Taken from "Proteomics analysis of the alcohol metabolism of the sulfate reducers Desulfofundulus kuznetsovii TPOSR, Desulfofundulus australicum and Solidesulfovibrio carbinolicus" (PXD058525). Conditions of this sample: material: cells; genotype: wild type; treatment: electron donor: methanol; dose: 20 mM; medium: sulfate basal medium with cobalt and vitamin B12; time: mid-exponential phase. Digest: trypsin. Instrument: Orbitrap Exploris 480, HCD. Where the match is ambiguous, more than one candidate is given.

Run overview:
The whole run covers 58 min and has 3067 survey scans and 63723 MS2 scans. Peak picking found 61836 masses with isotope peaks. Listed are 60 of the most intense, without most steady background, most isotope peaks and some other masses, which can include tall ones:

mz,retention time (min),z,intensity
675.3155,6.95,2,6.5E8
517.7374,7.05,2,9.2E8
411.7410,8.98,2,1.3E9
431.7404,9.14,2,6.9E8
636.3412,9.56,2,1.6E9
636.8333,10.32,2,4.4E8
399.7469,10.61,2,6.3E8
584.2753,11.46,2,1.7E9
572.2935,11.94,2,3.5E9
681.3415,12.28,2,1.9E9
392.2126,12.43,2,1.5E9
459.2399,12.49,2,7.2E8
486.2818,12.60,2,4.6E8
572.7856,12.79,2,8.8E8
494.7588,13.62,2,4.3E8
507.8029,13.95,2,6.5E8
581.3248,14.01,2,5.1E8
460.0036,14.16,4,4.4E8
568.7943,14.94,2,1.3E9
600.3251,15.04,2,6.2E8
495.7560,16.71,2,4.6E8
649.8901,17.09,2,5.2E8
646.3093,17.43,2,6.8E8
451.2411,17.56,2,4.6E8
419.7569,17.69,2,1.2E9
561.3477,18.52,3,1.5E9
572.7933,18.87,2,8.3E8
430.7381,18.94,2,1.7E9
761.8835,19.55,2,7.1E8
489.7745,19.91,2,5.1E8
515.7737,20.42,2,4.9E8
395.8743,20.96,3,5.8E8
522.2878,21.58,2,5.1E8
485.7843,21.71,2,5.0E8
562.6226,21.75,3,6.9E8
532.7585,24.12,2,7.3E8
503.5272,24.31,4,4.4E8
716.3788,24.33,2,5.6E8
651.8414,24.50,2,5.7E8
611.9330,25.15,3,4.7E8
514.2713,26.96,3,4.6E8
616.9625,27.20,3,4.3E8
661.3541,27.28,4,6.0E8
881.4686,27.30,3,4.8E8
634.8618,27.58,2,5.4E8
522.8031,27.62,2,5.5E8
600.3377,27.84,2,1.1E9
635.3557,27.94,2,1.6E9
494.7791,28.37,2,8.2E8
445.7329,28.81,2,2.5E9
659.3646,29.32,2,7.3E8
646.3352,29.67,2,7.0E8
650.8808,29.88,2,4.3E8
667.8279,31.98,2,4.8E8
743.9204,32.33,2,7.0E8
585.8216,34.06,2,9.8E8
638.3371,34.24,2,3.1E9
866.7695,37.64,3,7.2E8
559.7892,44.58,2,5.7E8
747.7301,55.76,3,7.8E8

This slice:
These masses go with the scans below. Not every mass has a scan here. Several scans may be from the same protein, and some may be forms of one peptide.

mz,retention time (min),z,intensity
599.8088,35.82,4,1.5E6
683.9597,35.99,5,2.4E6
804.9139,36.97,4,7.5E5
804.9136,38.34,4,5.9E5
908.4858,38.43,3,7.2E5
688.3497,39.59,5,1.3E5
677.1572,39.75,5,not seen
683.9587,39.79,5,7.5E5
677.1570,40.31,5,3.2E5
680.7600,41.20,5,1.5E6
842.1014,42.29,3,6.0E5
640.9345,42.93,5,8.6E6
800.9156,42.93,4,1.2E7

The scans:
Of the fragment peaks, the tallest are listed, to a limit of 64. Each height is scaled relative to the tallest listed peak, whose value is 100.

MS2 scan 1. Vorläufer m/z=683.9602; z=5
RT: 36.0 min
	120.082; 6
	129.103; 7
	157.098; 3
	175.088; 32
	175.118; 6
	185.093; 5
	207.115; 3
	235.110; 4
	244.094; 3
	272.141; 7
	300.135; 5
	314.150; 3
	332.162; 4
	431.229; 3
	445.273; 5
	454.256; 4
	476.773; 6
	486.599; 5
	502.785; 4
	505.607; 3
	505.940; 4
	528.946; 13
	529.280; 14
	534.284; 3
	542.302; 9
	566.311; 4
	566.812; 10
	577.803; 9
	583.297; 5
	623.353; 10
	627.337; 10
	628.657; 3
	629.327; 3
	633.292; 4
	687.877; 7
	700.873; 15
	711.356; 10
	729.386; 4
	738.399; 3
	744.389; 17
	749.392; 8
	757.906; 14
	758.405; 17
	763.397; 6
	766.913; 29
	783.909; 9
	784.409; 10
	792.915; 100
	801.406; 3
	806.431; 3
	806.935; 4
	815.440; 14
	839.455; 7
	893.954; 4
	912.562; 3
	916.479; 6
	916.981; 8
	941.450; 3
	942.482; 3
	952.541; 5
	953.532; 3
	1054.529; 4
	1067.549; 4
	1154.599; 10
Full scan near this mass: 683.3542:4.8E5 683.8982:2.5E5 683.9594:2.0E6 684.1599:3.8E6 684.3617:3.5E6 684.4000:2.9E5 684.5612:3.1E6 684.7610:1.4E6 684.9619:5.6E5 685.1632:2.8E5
Candidate: AKHQTPLLDQLETGPW[+15.9949]PSFVSDIKQEAAHR (0.90)
Source protein: Dissimilatory-type sulfite reductase subunit alpha (dsrA, A0A4P6I528, Solidesulfovibrio carbinolicus)
Peak annotations: Imm-F (120.082); PS-CO internal (157.098); y1 (175.118); PS internal (185.093); SF-CO internal (207.115); SF internal (235.110); DQ internal (244.094); PW[+15.9949]-CO internal (272.141); PW[+15.9949] internal (300.135); PSF-H2O internal (314.150); PSF internal (332.162); PSFV internal (431.229); b8^2 (445.273); y4 (454.256); y8^2 (476.773); b9^2 (502.785); y14^3 (528.946); y14^3 iso1 (529.280); y9^2 (534.284); b5 (566.311); b10^2 (566.812); y10^2 (577.803); y5 (583.297); b11^2 (623.353); y11^2 (627.337); y16^3 (628.657); PSFVSD internal (633.292); b12^2 (687.877); y12^2 (700.873); y6 (711.356); b13-H2O^2 (729.386); b13^2 (738.399); y13^2 (744.389); b14-H2O^2 (757.906); b14-NH3^2 (758.405); b14^2 (766.913); y14-H2O^2 (783.909); y14-NH3^2 (784.409); y14^2 (792.915); b15-H2O^2 (806.431); b15-NH3^2 (806.935); b15^2 (815.440); y7 (839.455); y15^2 (893.954); b16^2 (916.479); b16^2 iso1 (916.981); y16^2 (942.482); y8 (952.541); y10 (1154.599)

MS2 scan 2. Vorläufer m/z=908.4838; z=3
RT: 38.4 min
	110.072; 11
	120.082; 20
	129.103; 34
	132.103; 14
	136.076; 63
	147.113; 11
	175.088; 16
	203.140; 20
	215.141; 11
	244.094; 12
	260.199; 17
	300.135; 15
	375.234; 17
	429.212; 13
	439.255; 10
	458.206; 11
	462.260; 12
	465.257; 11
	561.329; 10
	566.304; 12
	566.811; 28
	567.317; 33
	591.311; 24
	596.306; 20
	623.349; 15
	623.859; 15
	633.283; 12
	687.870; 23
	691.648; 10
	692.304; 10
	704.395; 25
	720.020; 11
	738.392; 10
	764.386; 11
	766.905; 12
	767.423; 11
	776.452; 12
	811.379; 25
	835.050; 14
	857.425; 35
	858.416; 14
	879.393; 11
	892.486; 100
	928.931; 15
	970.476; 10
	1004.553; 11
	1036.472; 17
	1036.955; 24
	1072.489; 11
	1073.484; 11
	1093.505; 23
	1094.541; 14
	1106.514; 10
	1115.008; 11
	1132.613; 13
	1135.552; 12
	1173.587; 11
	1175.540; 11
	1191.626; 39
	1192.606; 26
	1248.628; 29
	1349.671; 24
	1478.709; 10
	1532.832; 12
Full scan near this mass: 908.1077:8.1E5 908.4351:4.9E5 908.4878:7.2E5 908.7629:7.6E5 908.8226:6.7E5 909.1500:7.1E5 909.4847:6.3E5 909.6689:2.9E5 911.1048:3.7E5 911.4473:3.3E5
Compared with scan 1, this peptide measures about 692.34 Da lighter. Recurring here: that scan's b5, b10^2, b11^2, b12^2, b13^2 and b14^2. Shifted by that mass, divided by the ion's charge: that scan's y8 to 260.199 (y2 here), y10 to 462.260 (y4 here), y16^2 to 596.306 (y10^2 here).
Candidate: AKHQTPLLDQLETGPW[+15.9949]PSFVSDIK (0.85) or AKHQTPLLDQLETGP[+15.9949]WPSFVSDIK (0.05)
Source protein: Dissimilatory-type sulfite reductase subunit alpha (dsrA, A0A4P6I528, Solidesulfovibrio carbinolicus)
Peak annotations, taking the likeliest candidate: Imm-H (110.072); Imm-F (120.082); y1-H2O (129.103); y1 (147.113); DQ internal (244.094); y2 (260.199); PW[+15.9949] internal (300.135); PLLD internal (439.255); TGPW[+15.9949] internal (458.206); y4 (462.260); b4 (465.257); y5 (561.329); b5 (566.304); b10^2 (566.811); PLLDQ internal (567.317); y10^2 (596.306); b11^2 (623.349); b12^2 (687.870); b13^2 (738.392); b14^2 (766.905); b7 (776.452); y8 (892.486); b9 (1004.553); y9 (1094.541); b10 (1132.613); y10-H2O (1173.587); y10 (1191.626); y11 (1248.628); y12 (1349.671); y13 (1478.709); b14 (1532.832)

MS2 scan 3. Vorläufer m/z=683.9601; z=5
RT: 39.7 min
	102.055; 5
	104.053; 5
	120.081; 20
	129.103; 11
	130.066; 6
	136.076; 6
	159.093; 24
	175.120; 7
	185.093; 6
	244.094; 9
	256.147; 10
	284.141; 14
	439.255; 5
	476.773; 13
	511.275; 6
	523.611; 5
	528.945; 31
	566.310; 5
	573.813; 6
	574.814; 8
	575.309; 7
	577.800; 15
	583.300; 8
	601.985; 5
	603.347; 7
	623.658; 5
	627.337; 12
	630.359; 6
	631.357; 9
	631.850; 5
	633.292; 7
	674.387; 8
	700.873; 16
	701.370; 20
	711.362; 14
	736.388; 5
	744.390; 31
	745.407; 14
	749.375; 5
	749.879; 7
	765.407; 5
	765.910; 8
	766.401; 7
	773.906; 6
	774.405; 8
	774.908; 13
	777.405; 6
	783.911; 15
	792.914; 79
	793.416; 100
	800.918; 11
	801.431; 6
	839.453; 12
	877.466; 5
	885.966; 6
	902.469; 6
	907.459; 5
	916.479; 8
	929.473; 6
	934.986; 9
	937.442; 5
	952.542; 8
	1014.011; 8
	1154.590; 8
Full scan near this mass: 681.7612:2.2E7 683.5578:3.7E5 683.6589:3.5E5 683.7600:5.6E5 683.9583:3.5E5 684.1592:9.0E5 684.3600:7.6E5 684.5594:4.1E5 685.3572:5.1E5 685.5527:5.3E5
Same precursor as scan 1, but 4 min later. A modification may sit on another residue here, which would move the fragments between the two sites. Recurring here: that scan's y8^2, y10, y10^2, y11^2, y12^2, y13^2, y14^2 and y14^3.
Candidate: AKHQTP[+15.9949]LLDQLETGPWPSFVSDIKQEAAHR (0.50) or AKH[+15.9949]QTPLLDQLETGPWPSFVSDIKQEAAHR (0.15)
Source protein: Dissimilatory-type sulfite reductase subunit alpha (dsrA, A0A4P6I528, Solidesulfovibrio carbinolicus), if the peptide is right
Peak annotations, taking the likeliest candidate: Imm-E (102.055); Imm-F (120.081); Imm-W (159.093); y1 (175.120); PS internal (185.093); DQ internal (244.094); PW-CO internal (256.147); PW internal (284.141); y8^2 (476.773); y14^3 (528.945); b5 (566.310); b10^2 (574.814); y10^2 (577.800); y5 (583.300); y11^2 (627.337); b11^2 (631.357); PSFVSD internal (633.292); y12^2 (700.873); y12^2 iso1 (701.370); y6 (711.362); y13^2 (744.390); b14-H2O^2 (765.910); b14-NH3^2 (766.401); b14^2 (774.908); y14-H2O^2 (783.911); y14^2 (792.914); y14^2 iso1 (793.416); y7 (839.453); y15^2 (885.966); b24^3 (902.469); b16-H2O^2 (907.459); b16^2 (916.479); y8 (952.542); y10 (1154.590)

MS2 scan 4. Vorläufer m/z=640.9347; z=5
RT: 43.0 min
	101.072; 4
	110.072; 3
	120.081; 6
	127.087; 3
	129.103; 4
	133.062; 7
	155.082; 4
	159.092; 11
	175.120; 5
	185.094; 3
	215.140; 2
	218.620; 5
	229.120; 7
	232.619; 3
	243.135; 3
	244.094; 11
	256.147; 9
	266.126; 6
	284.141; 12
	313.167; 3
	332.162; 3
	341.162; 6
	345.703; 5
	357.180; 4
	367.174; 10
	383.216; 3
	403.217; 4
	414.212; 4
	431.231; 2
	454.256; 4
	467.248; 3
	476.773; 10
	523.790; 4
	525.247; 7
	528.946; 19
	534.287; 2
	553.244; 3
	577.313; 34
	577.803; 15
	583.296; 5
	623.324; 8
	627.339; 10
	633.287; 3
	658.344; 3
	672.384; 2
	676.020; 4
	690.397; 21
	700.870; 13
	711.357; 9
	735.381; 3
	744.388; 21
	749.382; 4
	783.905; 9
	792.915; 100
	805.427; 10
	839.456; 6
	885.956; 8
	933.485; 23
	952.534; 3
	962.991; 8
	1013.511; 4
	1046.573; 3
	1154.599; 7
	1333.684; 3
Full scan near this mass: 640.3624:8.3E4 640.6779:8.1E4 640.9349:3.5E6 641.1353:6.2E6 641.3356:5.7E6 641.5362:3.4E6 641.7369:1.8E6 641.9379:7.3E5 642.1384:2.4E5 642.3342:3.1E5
Against scan 1, this peptide measures about 215.13 Da lighter. Shared peaks include that scan's y9^2, y10, y10^2, y11^2, y12^2, y13^2, y14^2 and y14^3.
Candidate: HQTPLLDQLETGPWPSFVSDIKQEAAHR (0.99)
Source protein: Dissimilatory-type sulfite reductase subunit alpha (dsrA, A0A4P6I528, Solidesulfovibrio carbinolicus)
Peak annotations: Imm-Q (101.072); Imm-H (110.072); Imm-F (120.081); GP-CO internal (127.087); GP internal (155.082); Imm-W (159.092); y1 (175.120); PS internal (185.094); LE-CO internal (215.140); LD internal (229.120); b4^2 (232.619); LE internal (243.135); DQ internal (244.094); PW-CO internal (256.147); b2 (266.126); PW internal (284.141); PSF internal (332.162); GPW internal (341.162); b6^2 (345.703); LDQ internal (357.180); b3 (367.174); y3 (383.216); b7^2 (403.217); PSFV internal (431.231); y4 (454.256); b8^2 (467.248); y8^2 (476.773); b9^2 (523.790); y14^3 (528.946); y9^2 (534.287); b5 (577.313); y10^2 (577.803); y5 (583.296); y16^3 (623.324); y11^2 (627.339); PSFVSD internal (633.287); b12-H2O^2 (658.344); b6-H2O (672.384); y18^3 (676.020); b6 (690.397); y12^2 (700.870); y6 (711.357); y13-H2O^2 (735.381); y13^2 (744.388); y14-H2O^2 (783.905); y14^2 (792.915); b7 (805.427); y7 (839.456); y15^2 (885.956); b8 (933.485); y8 (952.534); y17^2 (962.991); y18^2 (1013.511); b9 (1046.573); y10 (1154.599); b12 (1333.684)

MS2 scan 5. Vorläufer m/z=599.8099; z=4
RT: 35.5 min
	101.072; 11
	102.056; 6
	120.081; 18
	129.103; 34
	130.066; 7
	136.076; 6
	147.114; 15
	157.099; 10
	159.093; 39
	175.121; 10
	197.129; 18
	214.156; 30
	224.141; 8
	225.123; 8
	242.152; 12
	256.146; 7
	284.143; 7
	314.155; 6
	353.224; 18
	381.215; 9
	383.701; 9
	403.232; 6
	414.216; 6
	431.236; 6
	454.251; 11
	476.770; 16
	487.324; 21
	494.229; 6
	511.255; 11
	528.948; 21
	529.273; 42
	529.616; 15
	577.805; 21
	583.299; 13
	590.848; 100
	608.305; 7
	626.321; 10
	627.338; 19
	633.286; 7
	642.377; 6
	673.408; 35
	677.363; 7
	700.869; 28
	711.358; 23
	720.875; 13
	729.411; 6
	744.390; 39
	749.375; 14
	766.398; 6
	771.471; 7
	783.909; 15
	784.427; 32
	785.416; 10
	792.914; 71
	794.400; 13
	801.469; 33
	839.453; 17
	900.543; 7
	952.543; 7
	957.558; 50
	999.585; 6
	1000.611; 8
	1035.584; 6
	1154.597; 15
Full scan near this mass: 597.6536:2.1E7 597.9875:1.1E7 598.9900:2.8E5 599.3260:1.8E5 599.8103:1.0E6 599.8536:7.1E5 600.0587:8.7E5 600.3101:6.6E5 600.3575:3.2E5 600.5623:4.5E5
Compared with scan 4, this peptide measures about 804.43 Da lighter. Recurring here: that scan's y8^2, y10, y10^2, y11^2, y12^2, y13^2, y14^2 and y14^3. Shifted by that mass: that scan's b9 to 242.152 (b2 here).
Candidate: QLETGPWPSFVSDIKQEAAHR (0.99)
Source protein: Dissimilatory-type sulfite reductase subunit alpha (dsrA, A0A4P6I528, Solidesulfovibrio carbinolicus)
Peak annotations: a1 (101.072); Imm-E (102.056); Imm-F (120.081); Imm-W (159.093); y1 (175.121); a2 (214.156); b2-H2O (224.141); b2-NH3 (225.123); b2 (242.152); PW-CO internal (256.146); PW internal (284.143); y4 (454.251); y8^2 (476.770); b5-H2O (511.255); y14^3 (528.948); b5 (529.273); y10^2 (577.805); y5 (583.299); b6-H2O (608.305); b6 (626.321); y11^2 (627.338); y12^2 (700.869); y6 (711.358); y13^2 (744.390); y14-H2O^2 (783.909); y14^2 (792.914); b7-H2O (794.400); y7 (839.453); y8 (952.543); y10 (1154.597)

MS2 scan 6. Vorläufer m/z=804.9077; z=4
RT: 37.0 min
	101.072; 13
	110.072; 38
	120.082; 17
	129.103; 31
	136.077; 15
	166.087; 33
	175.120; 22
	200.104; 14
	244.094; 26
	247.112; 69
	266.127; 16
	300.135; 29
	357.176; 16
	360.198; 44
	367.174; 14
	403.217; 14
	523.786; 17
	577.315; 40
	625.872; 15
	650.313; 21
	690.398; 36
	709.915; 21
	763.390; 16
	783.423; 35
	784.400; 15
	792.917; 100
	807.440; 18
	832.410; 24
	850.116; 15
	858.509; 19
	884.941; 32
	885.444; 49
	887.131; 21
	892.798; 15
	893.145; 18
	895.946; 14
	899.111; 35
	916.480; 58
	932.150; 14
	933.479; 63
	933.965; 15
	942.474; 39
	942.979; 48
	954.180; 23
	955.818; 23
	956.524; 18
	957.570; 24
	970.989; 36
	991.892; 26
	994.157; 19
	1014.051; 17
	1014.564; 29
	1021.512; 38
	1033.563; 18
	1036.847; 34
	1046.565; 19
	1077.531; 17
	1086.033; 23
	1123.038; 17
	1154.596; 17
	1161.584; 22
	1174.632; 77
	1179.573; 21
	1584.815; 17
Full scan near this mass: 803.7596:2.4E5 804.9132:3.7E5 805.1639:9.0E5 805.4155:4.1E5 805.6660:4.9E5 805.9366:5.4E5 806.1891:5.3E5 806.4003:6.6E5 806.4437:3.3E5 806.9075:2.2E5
Candidate: HQTPLLDQLETGPW[+15.9949]PSFVSDIKQEAAHR (0.35) or HQTPLLDQLETGP[+15.9949]WPSFVSDIKQEAAHR (0.05)
Source protein: Dissimilatory-type sulfite reductase subunit alpha (dsrA, A0A4P6I528, Solidesulfovibrio carbinolicus), if the peptide is right
Peak annotations, taking the likeliest candidate: Imm-Q (101.072); Imm-H (110.072); Imm-F (120.082); y1 (175.120); b2 (266.127); LDQ internal (357.176); b3 (367.174); b7^2 (403.217); b9^2 (523.786); b5 (577.315); b6 (690.398); y14-NH3^2 (784.400); y14^2 (792.917); y15-H2O^2 (884.941); y15-NH3^2 (885.444); b8 (933.479); y16-NH3^2 (933.965); y16^2 (942.474); y16^2 iso1 (942.979); y17^2 (970.989); y18^2 (1021.512); b9 (1046.565); y19-NH3^2 (1077.531); y19^2 (1086.033); y10 (1154.596); y14 (1584.815)

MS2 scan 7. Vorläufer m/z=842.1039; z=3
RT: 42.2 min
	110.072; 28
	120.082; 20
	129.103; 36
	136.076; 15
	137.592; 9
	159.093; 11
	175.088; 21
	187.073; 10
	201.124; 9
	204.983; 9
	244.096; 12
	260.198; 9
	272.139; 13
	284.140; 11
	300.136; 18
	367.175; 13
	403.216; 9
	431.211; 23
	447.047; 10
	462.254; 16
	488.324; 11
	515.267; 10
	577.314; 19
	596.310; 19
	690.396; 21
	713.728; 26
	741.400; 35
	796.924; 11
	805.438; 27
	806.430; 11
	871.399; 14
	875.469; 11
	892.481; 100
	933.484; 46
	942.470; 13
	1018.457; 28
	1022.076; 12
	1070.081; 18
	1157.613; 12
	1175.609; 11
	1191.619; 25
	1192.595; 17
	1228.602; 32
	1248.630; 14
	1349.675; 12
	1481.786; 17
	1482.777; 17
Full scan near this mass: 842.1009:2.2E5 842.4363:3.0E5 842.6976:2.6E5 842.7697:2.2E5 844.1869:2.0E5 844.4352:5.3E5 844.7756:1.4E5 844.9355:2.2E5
Against scan 2, this peptide measures about 199.14 Da lighter. Shared peaks include that scan's y2, y4, y8, y10, y10^2, y11 and y12. Moved by the same mass: scan 2's b7 to 577.314 (b5 here), b10 to 933.484 (b8 here).
Candidate: HQTPLLDQLETGPW[+15.9949]PSFVSDIK (0.65) or HQTPLLDQLETGP[+15.9949]WPSFVSDIK (0.10)
Source protein: Dissimilatory-type sulfite reductase subunit alpha (dsrA, A0A4P6I528, Solidesulfovibrio carbinolicus), if the peptide is right
Peak annotations, taking the likeliest candidate: Imm-H (110.072); Imm-F (120.082); y1-H2O (129.103); Imm-W (159.093); b3-H2O^2 (175.088); DQ internal (244.096); y2 (260.198); PW[+15.9949]-CO internal (272.139); PW[+15.9949] internal (300.136); b3 (367.175); b7^2 (403.216); y4 (462.254); b5 (577.314); y10^2 (596.310); b6 (690.396); y8 (892.481); b8 (933.484); b10-H2O (1157.613); b10 (1175.609); y10 (1191.619); y11 (1248.630); y12 (1349.675)

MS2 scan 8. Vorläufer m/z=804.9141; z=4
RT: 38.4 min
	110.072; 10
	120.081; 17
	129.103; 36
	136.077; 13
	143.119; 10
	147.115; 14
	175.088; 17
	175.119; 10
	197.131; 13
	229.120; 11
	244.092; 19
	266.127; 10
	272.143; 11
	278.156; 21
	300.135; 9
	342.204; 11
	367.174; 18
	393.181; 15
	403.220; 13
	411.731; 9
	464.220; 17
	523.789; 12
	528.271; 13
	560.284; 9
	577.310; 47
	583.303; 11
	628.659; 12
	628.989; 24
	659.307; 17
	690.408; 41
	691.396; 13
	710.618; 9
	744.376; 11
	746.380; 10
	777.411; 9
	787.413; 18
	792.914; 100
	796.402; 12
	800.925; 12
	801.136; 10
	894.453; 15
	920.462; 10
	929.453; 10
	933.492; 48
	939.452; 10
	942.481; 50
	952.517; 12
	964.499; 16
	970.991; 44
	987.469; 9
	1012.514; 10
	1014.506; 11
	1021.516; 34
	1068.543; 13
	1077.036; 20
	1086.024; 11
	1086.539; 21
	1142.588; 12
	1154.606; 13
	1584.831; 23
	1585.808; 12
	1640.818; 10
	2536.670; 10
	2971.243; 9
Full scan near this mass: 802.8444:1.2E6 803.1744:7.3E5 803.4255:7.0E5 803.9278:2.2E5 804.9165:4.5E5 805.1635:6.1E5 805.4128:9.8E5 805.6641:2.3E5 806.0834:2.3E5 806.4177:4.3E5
Compared with scan 4, the neutral mass is about 15.99 Da heavier. Recurring here: that scan's b8, b9^2, y1, y5, y8, y10, y13^2 and y14^2. Moved by the same mass, divided by the ion's charge: scan 4's y16^3 to 628.659, y17^2 to 970.991, y18^2 to 1021.516.
Candidate: HQTPLLDQLETGPW[+15.9949]PSFVSDIKQEAAHR (0.65) or HQTPLLDQLETGP[+15.9949]WPSFVSDIKQEAAHR (0.10)
Source protein: Dissimilatory-type sulfite reductase subunit alpha (dsrA, A0A4P6I528, Solidesulfovibrio carbinolicus), if the peptide is right
Peak annotations, taking the likeliest candidate: Imm-H (110.072); Imm-F (120.081); b3-H2O^2 (175.088); y1 (175.119); LD internal (229.120); DQ internal (244.092); b2 (266.127); PW[+15.9949]-CO internal (272.143); PW[+15.9949] internal (300.135); LLD internal (342.204); b3 (367.174); b7^2 (403.220); b4 (464.220); b9^2 (523.789); b5-NH3 (560.284); b5 (577.310); y5 (583.303); y16^3 (628.659); y16^3 iso1 (628.989); b6 (690.408); y13^2 (744.376); b7-H2O (787.413); y14^2 (792.914); b8 (933.492); y16^2 (942.481); y8 (952.517); y17^2 (970.991); y18-H2O^2 (1012.514); y18^2 (1021.516); y19-H2O^2 (1077.036); y19^2 (1086.024); y20^2 (1142.588); y10 (1154.606); y14 (1584.831)

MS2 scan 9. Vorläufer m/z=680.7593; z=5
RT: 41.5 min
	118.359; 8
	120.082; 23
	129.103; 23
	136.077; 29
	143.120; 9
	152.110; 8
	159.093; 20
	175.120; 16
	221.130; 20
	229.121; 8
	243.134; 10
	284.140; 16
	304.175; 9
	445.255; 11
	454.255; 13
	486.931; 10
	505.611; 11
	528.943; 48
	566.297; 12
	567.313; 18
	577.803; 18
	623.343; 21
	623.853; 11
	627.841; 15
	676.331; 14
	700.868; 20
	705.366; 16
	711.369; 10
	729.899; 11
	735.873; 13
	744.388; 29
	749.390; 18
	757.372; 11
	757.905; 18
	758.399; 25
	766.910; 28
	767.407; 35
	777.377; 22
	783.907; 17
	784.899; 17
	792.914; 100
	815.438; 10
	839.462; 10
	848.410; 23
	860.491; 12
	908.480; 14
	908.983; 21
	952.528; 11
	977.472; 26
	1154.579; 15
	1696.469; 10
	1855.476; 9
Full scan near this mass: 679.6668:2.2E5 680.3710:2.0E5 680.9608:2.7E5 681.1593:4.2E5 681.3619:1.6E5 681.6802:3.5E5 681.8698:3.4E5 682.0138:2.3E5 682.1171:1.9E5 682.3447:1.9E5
Compared with scan 1, the neutral mass is about 16.00 Da lighter. Shared peaks include scan 1's y7, y8, y10, y10^2, y12^2, y13^2, y14^2 and y14^3. Shifted by that mass, divided by the ion's charge: that scan's b16^2 to 908.480.
Candidate: AKHQTPLLDQLETGPWPSFVSDIKQEAAHR (0.90)
Source protein: Dissimilatory-type sulfite reductase subunit alpha (dsrA, A0A4P6I528, Solidesulfovibrio carbinolicus)
Peak annotations: Imm-F (120.082); Imm-W (159.093); y1 (175.120); LD internal (229.121); LE internal (243.134); PW internal (284.140); y4 (454.255); y14^3 (528.943); b5 (566.297); PLLDQ internal (567.313); y10^2 (577.803); b11^2 (623.343); y12^2 (700.868); y13-NH3^2 (735.873); y13^2 (744.388); b20^3 (749.390); b14-H2O^2 (757.905); b14-NH3^2 (758.399); b14^2 (766.910); b14^2 iso1 (767.407); y14-H2O^2 (783.907); y14^2 (792.914); b15^2 (815.438); y7 (839.462); b16^2 (908.480); b16^2 iso1 (908.983); y8 (952.528); y10 (1154.579)

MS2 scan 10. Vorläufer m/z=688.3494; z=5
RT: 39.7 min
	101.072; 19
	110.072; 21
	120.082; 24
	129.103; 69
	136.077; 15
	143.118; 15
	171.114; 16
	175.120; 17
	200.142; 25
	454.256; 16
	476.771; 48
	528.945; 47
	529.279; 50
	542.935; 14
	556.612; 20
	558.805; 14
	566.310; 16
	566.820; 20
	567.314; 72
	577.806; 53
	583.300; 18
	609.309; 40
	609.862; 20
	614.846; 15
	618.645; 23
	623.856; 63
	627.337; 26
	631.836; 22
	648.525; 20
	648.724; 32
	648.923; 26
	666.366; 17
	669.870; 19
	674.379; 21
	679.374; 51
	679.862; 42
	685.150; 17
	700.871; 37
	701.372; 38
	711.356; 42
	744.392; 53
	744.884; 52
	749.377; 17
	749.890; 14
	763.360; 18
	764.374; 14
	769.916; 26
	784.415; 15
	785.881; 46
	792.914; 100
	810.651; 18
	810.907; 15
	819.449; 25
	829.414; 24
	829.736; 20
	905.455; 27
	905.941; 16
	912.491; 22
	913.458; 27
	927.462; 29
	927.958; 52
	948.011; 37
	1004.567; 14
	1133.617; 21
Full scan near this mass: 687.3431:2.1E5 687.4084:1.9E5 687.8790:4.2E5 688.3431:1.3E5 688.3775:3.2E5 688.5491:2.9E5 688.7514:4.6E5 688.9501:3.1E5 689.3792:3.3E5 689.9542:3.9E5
Against scan 9, this peptide measures about 37.95 Da heavier. Recurring here: that scan's b5, y1, y4, y10^2, y12^2, y13^2, y14^2 and y14^3. Moved by the same mass, divided by the ion's charge: scan 9's b14^2 to 785.881, b16^2 to 927.462.
Candidate: AKHQTPLLDQLETGPWPSFVSDIKQEAAHR plus a calcium ion in place of two protons (+37.947 Da), site not determined (0.90)
Source protein: Dissimilatory-type sulfite reductase subunit alpha (dsrA, A0A4P6I528, Solidesulfovibrio carbinolicus)
Peak annotations: Imm-Q (101.072); Imm-H (110.072); Imm-F (120.082); y1 (175.120); b2 (200.142); y4 (454.256); y8^2 (476.771); y14^3 (528.945); y14^3 iso1 (529.279); b15^3 (556.612); b5 (566.310); b10^2 (566.820); PLLDQ internal (567.314); y10^2 (577.806); y5 (583.300); b11-NH3^2 (614.846); b16^3 (618.645); y11^2 (627.337); y28^5 (648.525); y28^5 iso1 (648.724); y28^5 iso2 (648.923); y12^2 (700.871); y12^2 iso1 (701.372); y6 (711.356); y13^2 (744.392); y14-NH3^2 (784.415); b14^2 (785.881); y14^2 (792.914); b22^3 (829.414); b16^2 (927.462); b16^2 iso1 (927.958); b9 (1004.567)

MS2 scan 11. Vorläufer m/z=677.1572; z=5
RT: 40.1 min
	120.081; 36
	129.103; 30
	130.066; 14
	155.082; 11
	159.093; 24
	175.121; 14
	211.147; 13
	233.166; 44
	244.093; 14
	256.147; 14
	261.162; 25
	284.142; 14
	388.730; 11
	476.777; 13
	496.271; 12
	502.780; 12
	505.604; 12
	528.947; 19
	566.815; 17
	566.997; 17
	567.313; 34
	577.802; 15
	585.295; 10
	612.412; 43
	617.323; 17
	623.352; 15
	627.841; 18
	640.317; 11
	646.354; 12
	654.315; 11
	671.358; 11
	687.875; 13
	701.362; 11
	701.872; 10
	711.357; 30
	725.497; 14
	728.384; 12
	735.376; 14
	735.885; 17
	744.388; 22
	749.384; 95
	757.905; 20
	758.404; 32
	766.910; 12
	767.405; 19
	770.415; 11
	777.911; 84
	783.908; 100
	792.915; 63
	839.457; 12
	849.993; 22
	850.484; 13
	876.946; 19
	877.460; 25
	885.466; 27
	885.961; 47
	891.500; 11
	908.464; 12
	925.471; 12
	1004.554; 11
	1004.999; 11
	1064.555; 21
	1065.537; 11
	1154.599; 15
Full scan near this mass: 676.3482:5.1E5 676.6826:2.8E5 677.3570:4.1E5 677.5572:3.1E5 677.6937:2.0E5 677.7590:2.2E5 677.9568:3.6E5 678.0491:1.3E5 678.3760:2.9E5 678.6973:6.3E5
Candidate: unknown

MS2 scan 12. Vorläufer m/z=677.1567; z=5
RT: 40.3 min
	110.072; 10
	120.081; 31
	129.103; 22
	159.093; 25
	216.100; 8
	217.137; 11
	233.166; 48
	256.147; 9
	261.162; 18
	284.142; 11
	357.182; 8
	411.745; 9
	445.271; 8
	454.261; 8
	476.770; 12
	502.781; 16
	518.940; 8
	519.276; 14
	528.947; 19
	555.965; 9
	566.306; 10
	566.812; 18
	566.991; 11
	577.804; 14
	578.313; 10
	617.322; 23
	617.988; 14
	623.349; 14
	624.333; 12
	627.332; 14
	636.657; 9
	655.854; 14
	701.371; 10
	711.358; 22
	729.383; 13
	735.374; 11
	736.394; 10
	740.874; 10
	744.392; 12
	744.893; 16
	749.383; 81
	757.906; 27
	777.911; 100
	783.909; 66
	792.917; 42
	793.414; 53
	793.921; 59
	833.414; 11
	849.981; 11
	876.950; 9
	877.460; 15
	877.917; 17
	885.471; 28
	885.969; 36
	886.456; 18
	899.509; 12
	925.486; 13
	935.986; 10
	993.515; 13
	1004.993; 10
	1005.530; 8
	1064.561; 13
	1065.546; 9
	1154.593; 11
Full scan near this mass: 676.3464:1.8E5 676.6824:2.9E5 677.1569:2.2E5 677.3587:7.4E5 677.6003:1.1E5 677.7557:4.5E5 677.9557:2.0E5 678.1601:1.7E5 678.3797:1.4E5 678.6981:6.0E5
Candidate: no confident match

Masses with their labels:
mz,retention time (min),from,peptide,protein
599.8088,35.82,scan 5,QLETGPWPSFVSDIKQEAAHR,dsrA
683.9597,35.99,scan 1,AKHQTPLLDQLETGPW[+15.9949]PSFVSDIKQEAAHR,dsrA
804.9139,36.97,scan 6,HQTPLLDQLETGPW[+15.9949]PSFVSDIKQEAAHR (only a guess),"dsrA, if the peptide is right"
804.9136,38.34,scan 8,HQTPLLDQLETGPW[+15.9949]PSFVSDIKQEAAHR (uncertain),"dsrA, if the peptide is right"
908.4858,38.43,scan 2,AKHQTPLLDQLETGPW[+15.9949]PSFVSDIK (site uncertain),dsrA
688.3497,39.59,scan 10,"AKHQTPLLDQLETGPWPSFVSDIKQEAAHR plus a calcium ion in place of two protons (+37.947 Da), site not determined",dsrA
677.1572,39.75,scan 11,no label,-
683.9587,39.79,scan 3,AKHQTP[+15.9949]LLDQLETGPWPSFVSDIKQEAAHR (uncertain),"dsrA, if the peptide is right"
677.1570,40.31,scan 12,no label,-
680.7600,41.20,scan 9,AKHQTPLLDQLETGPWPSFVSDIKQEAAHR,dsrA
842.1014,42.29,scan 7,HQTPLLDQLETGPW[+15.9949]PSFVSDIK (uncertain),"dsrA, if the peptide is right"
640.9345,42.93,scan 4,HQTPLLDQLETGPWPSFVSDIKQEAAHR,dsrA
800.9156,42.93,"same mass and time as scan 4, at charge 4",HQTPLLDQLETGPWPSFVSDIKQEAAHR,dsrA

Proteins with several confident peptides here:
- Scans 1, 2, 4, 5, 9 and 10: 4 peptides of Dissimilatory-type sulfite reductase subunit alpha (dsrA, A0A4P6I528, Solidesulfovibrio carbinolicus). These scans cover residues 2-31 of its 437 residues. Scans 3, 6, 7 and 8 may belong here too.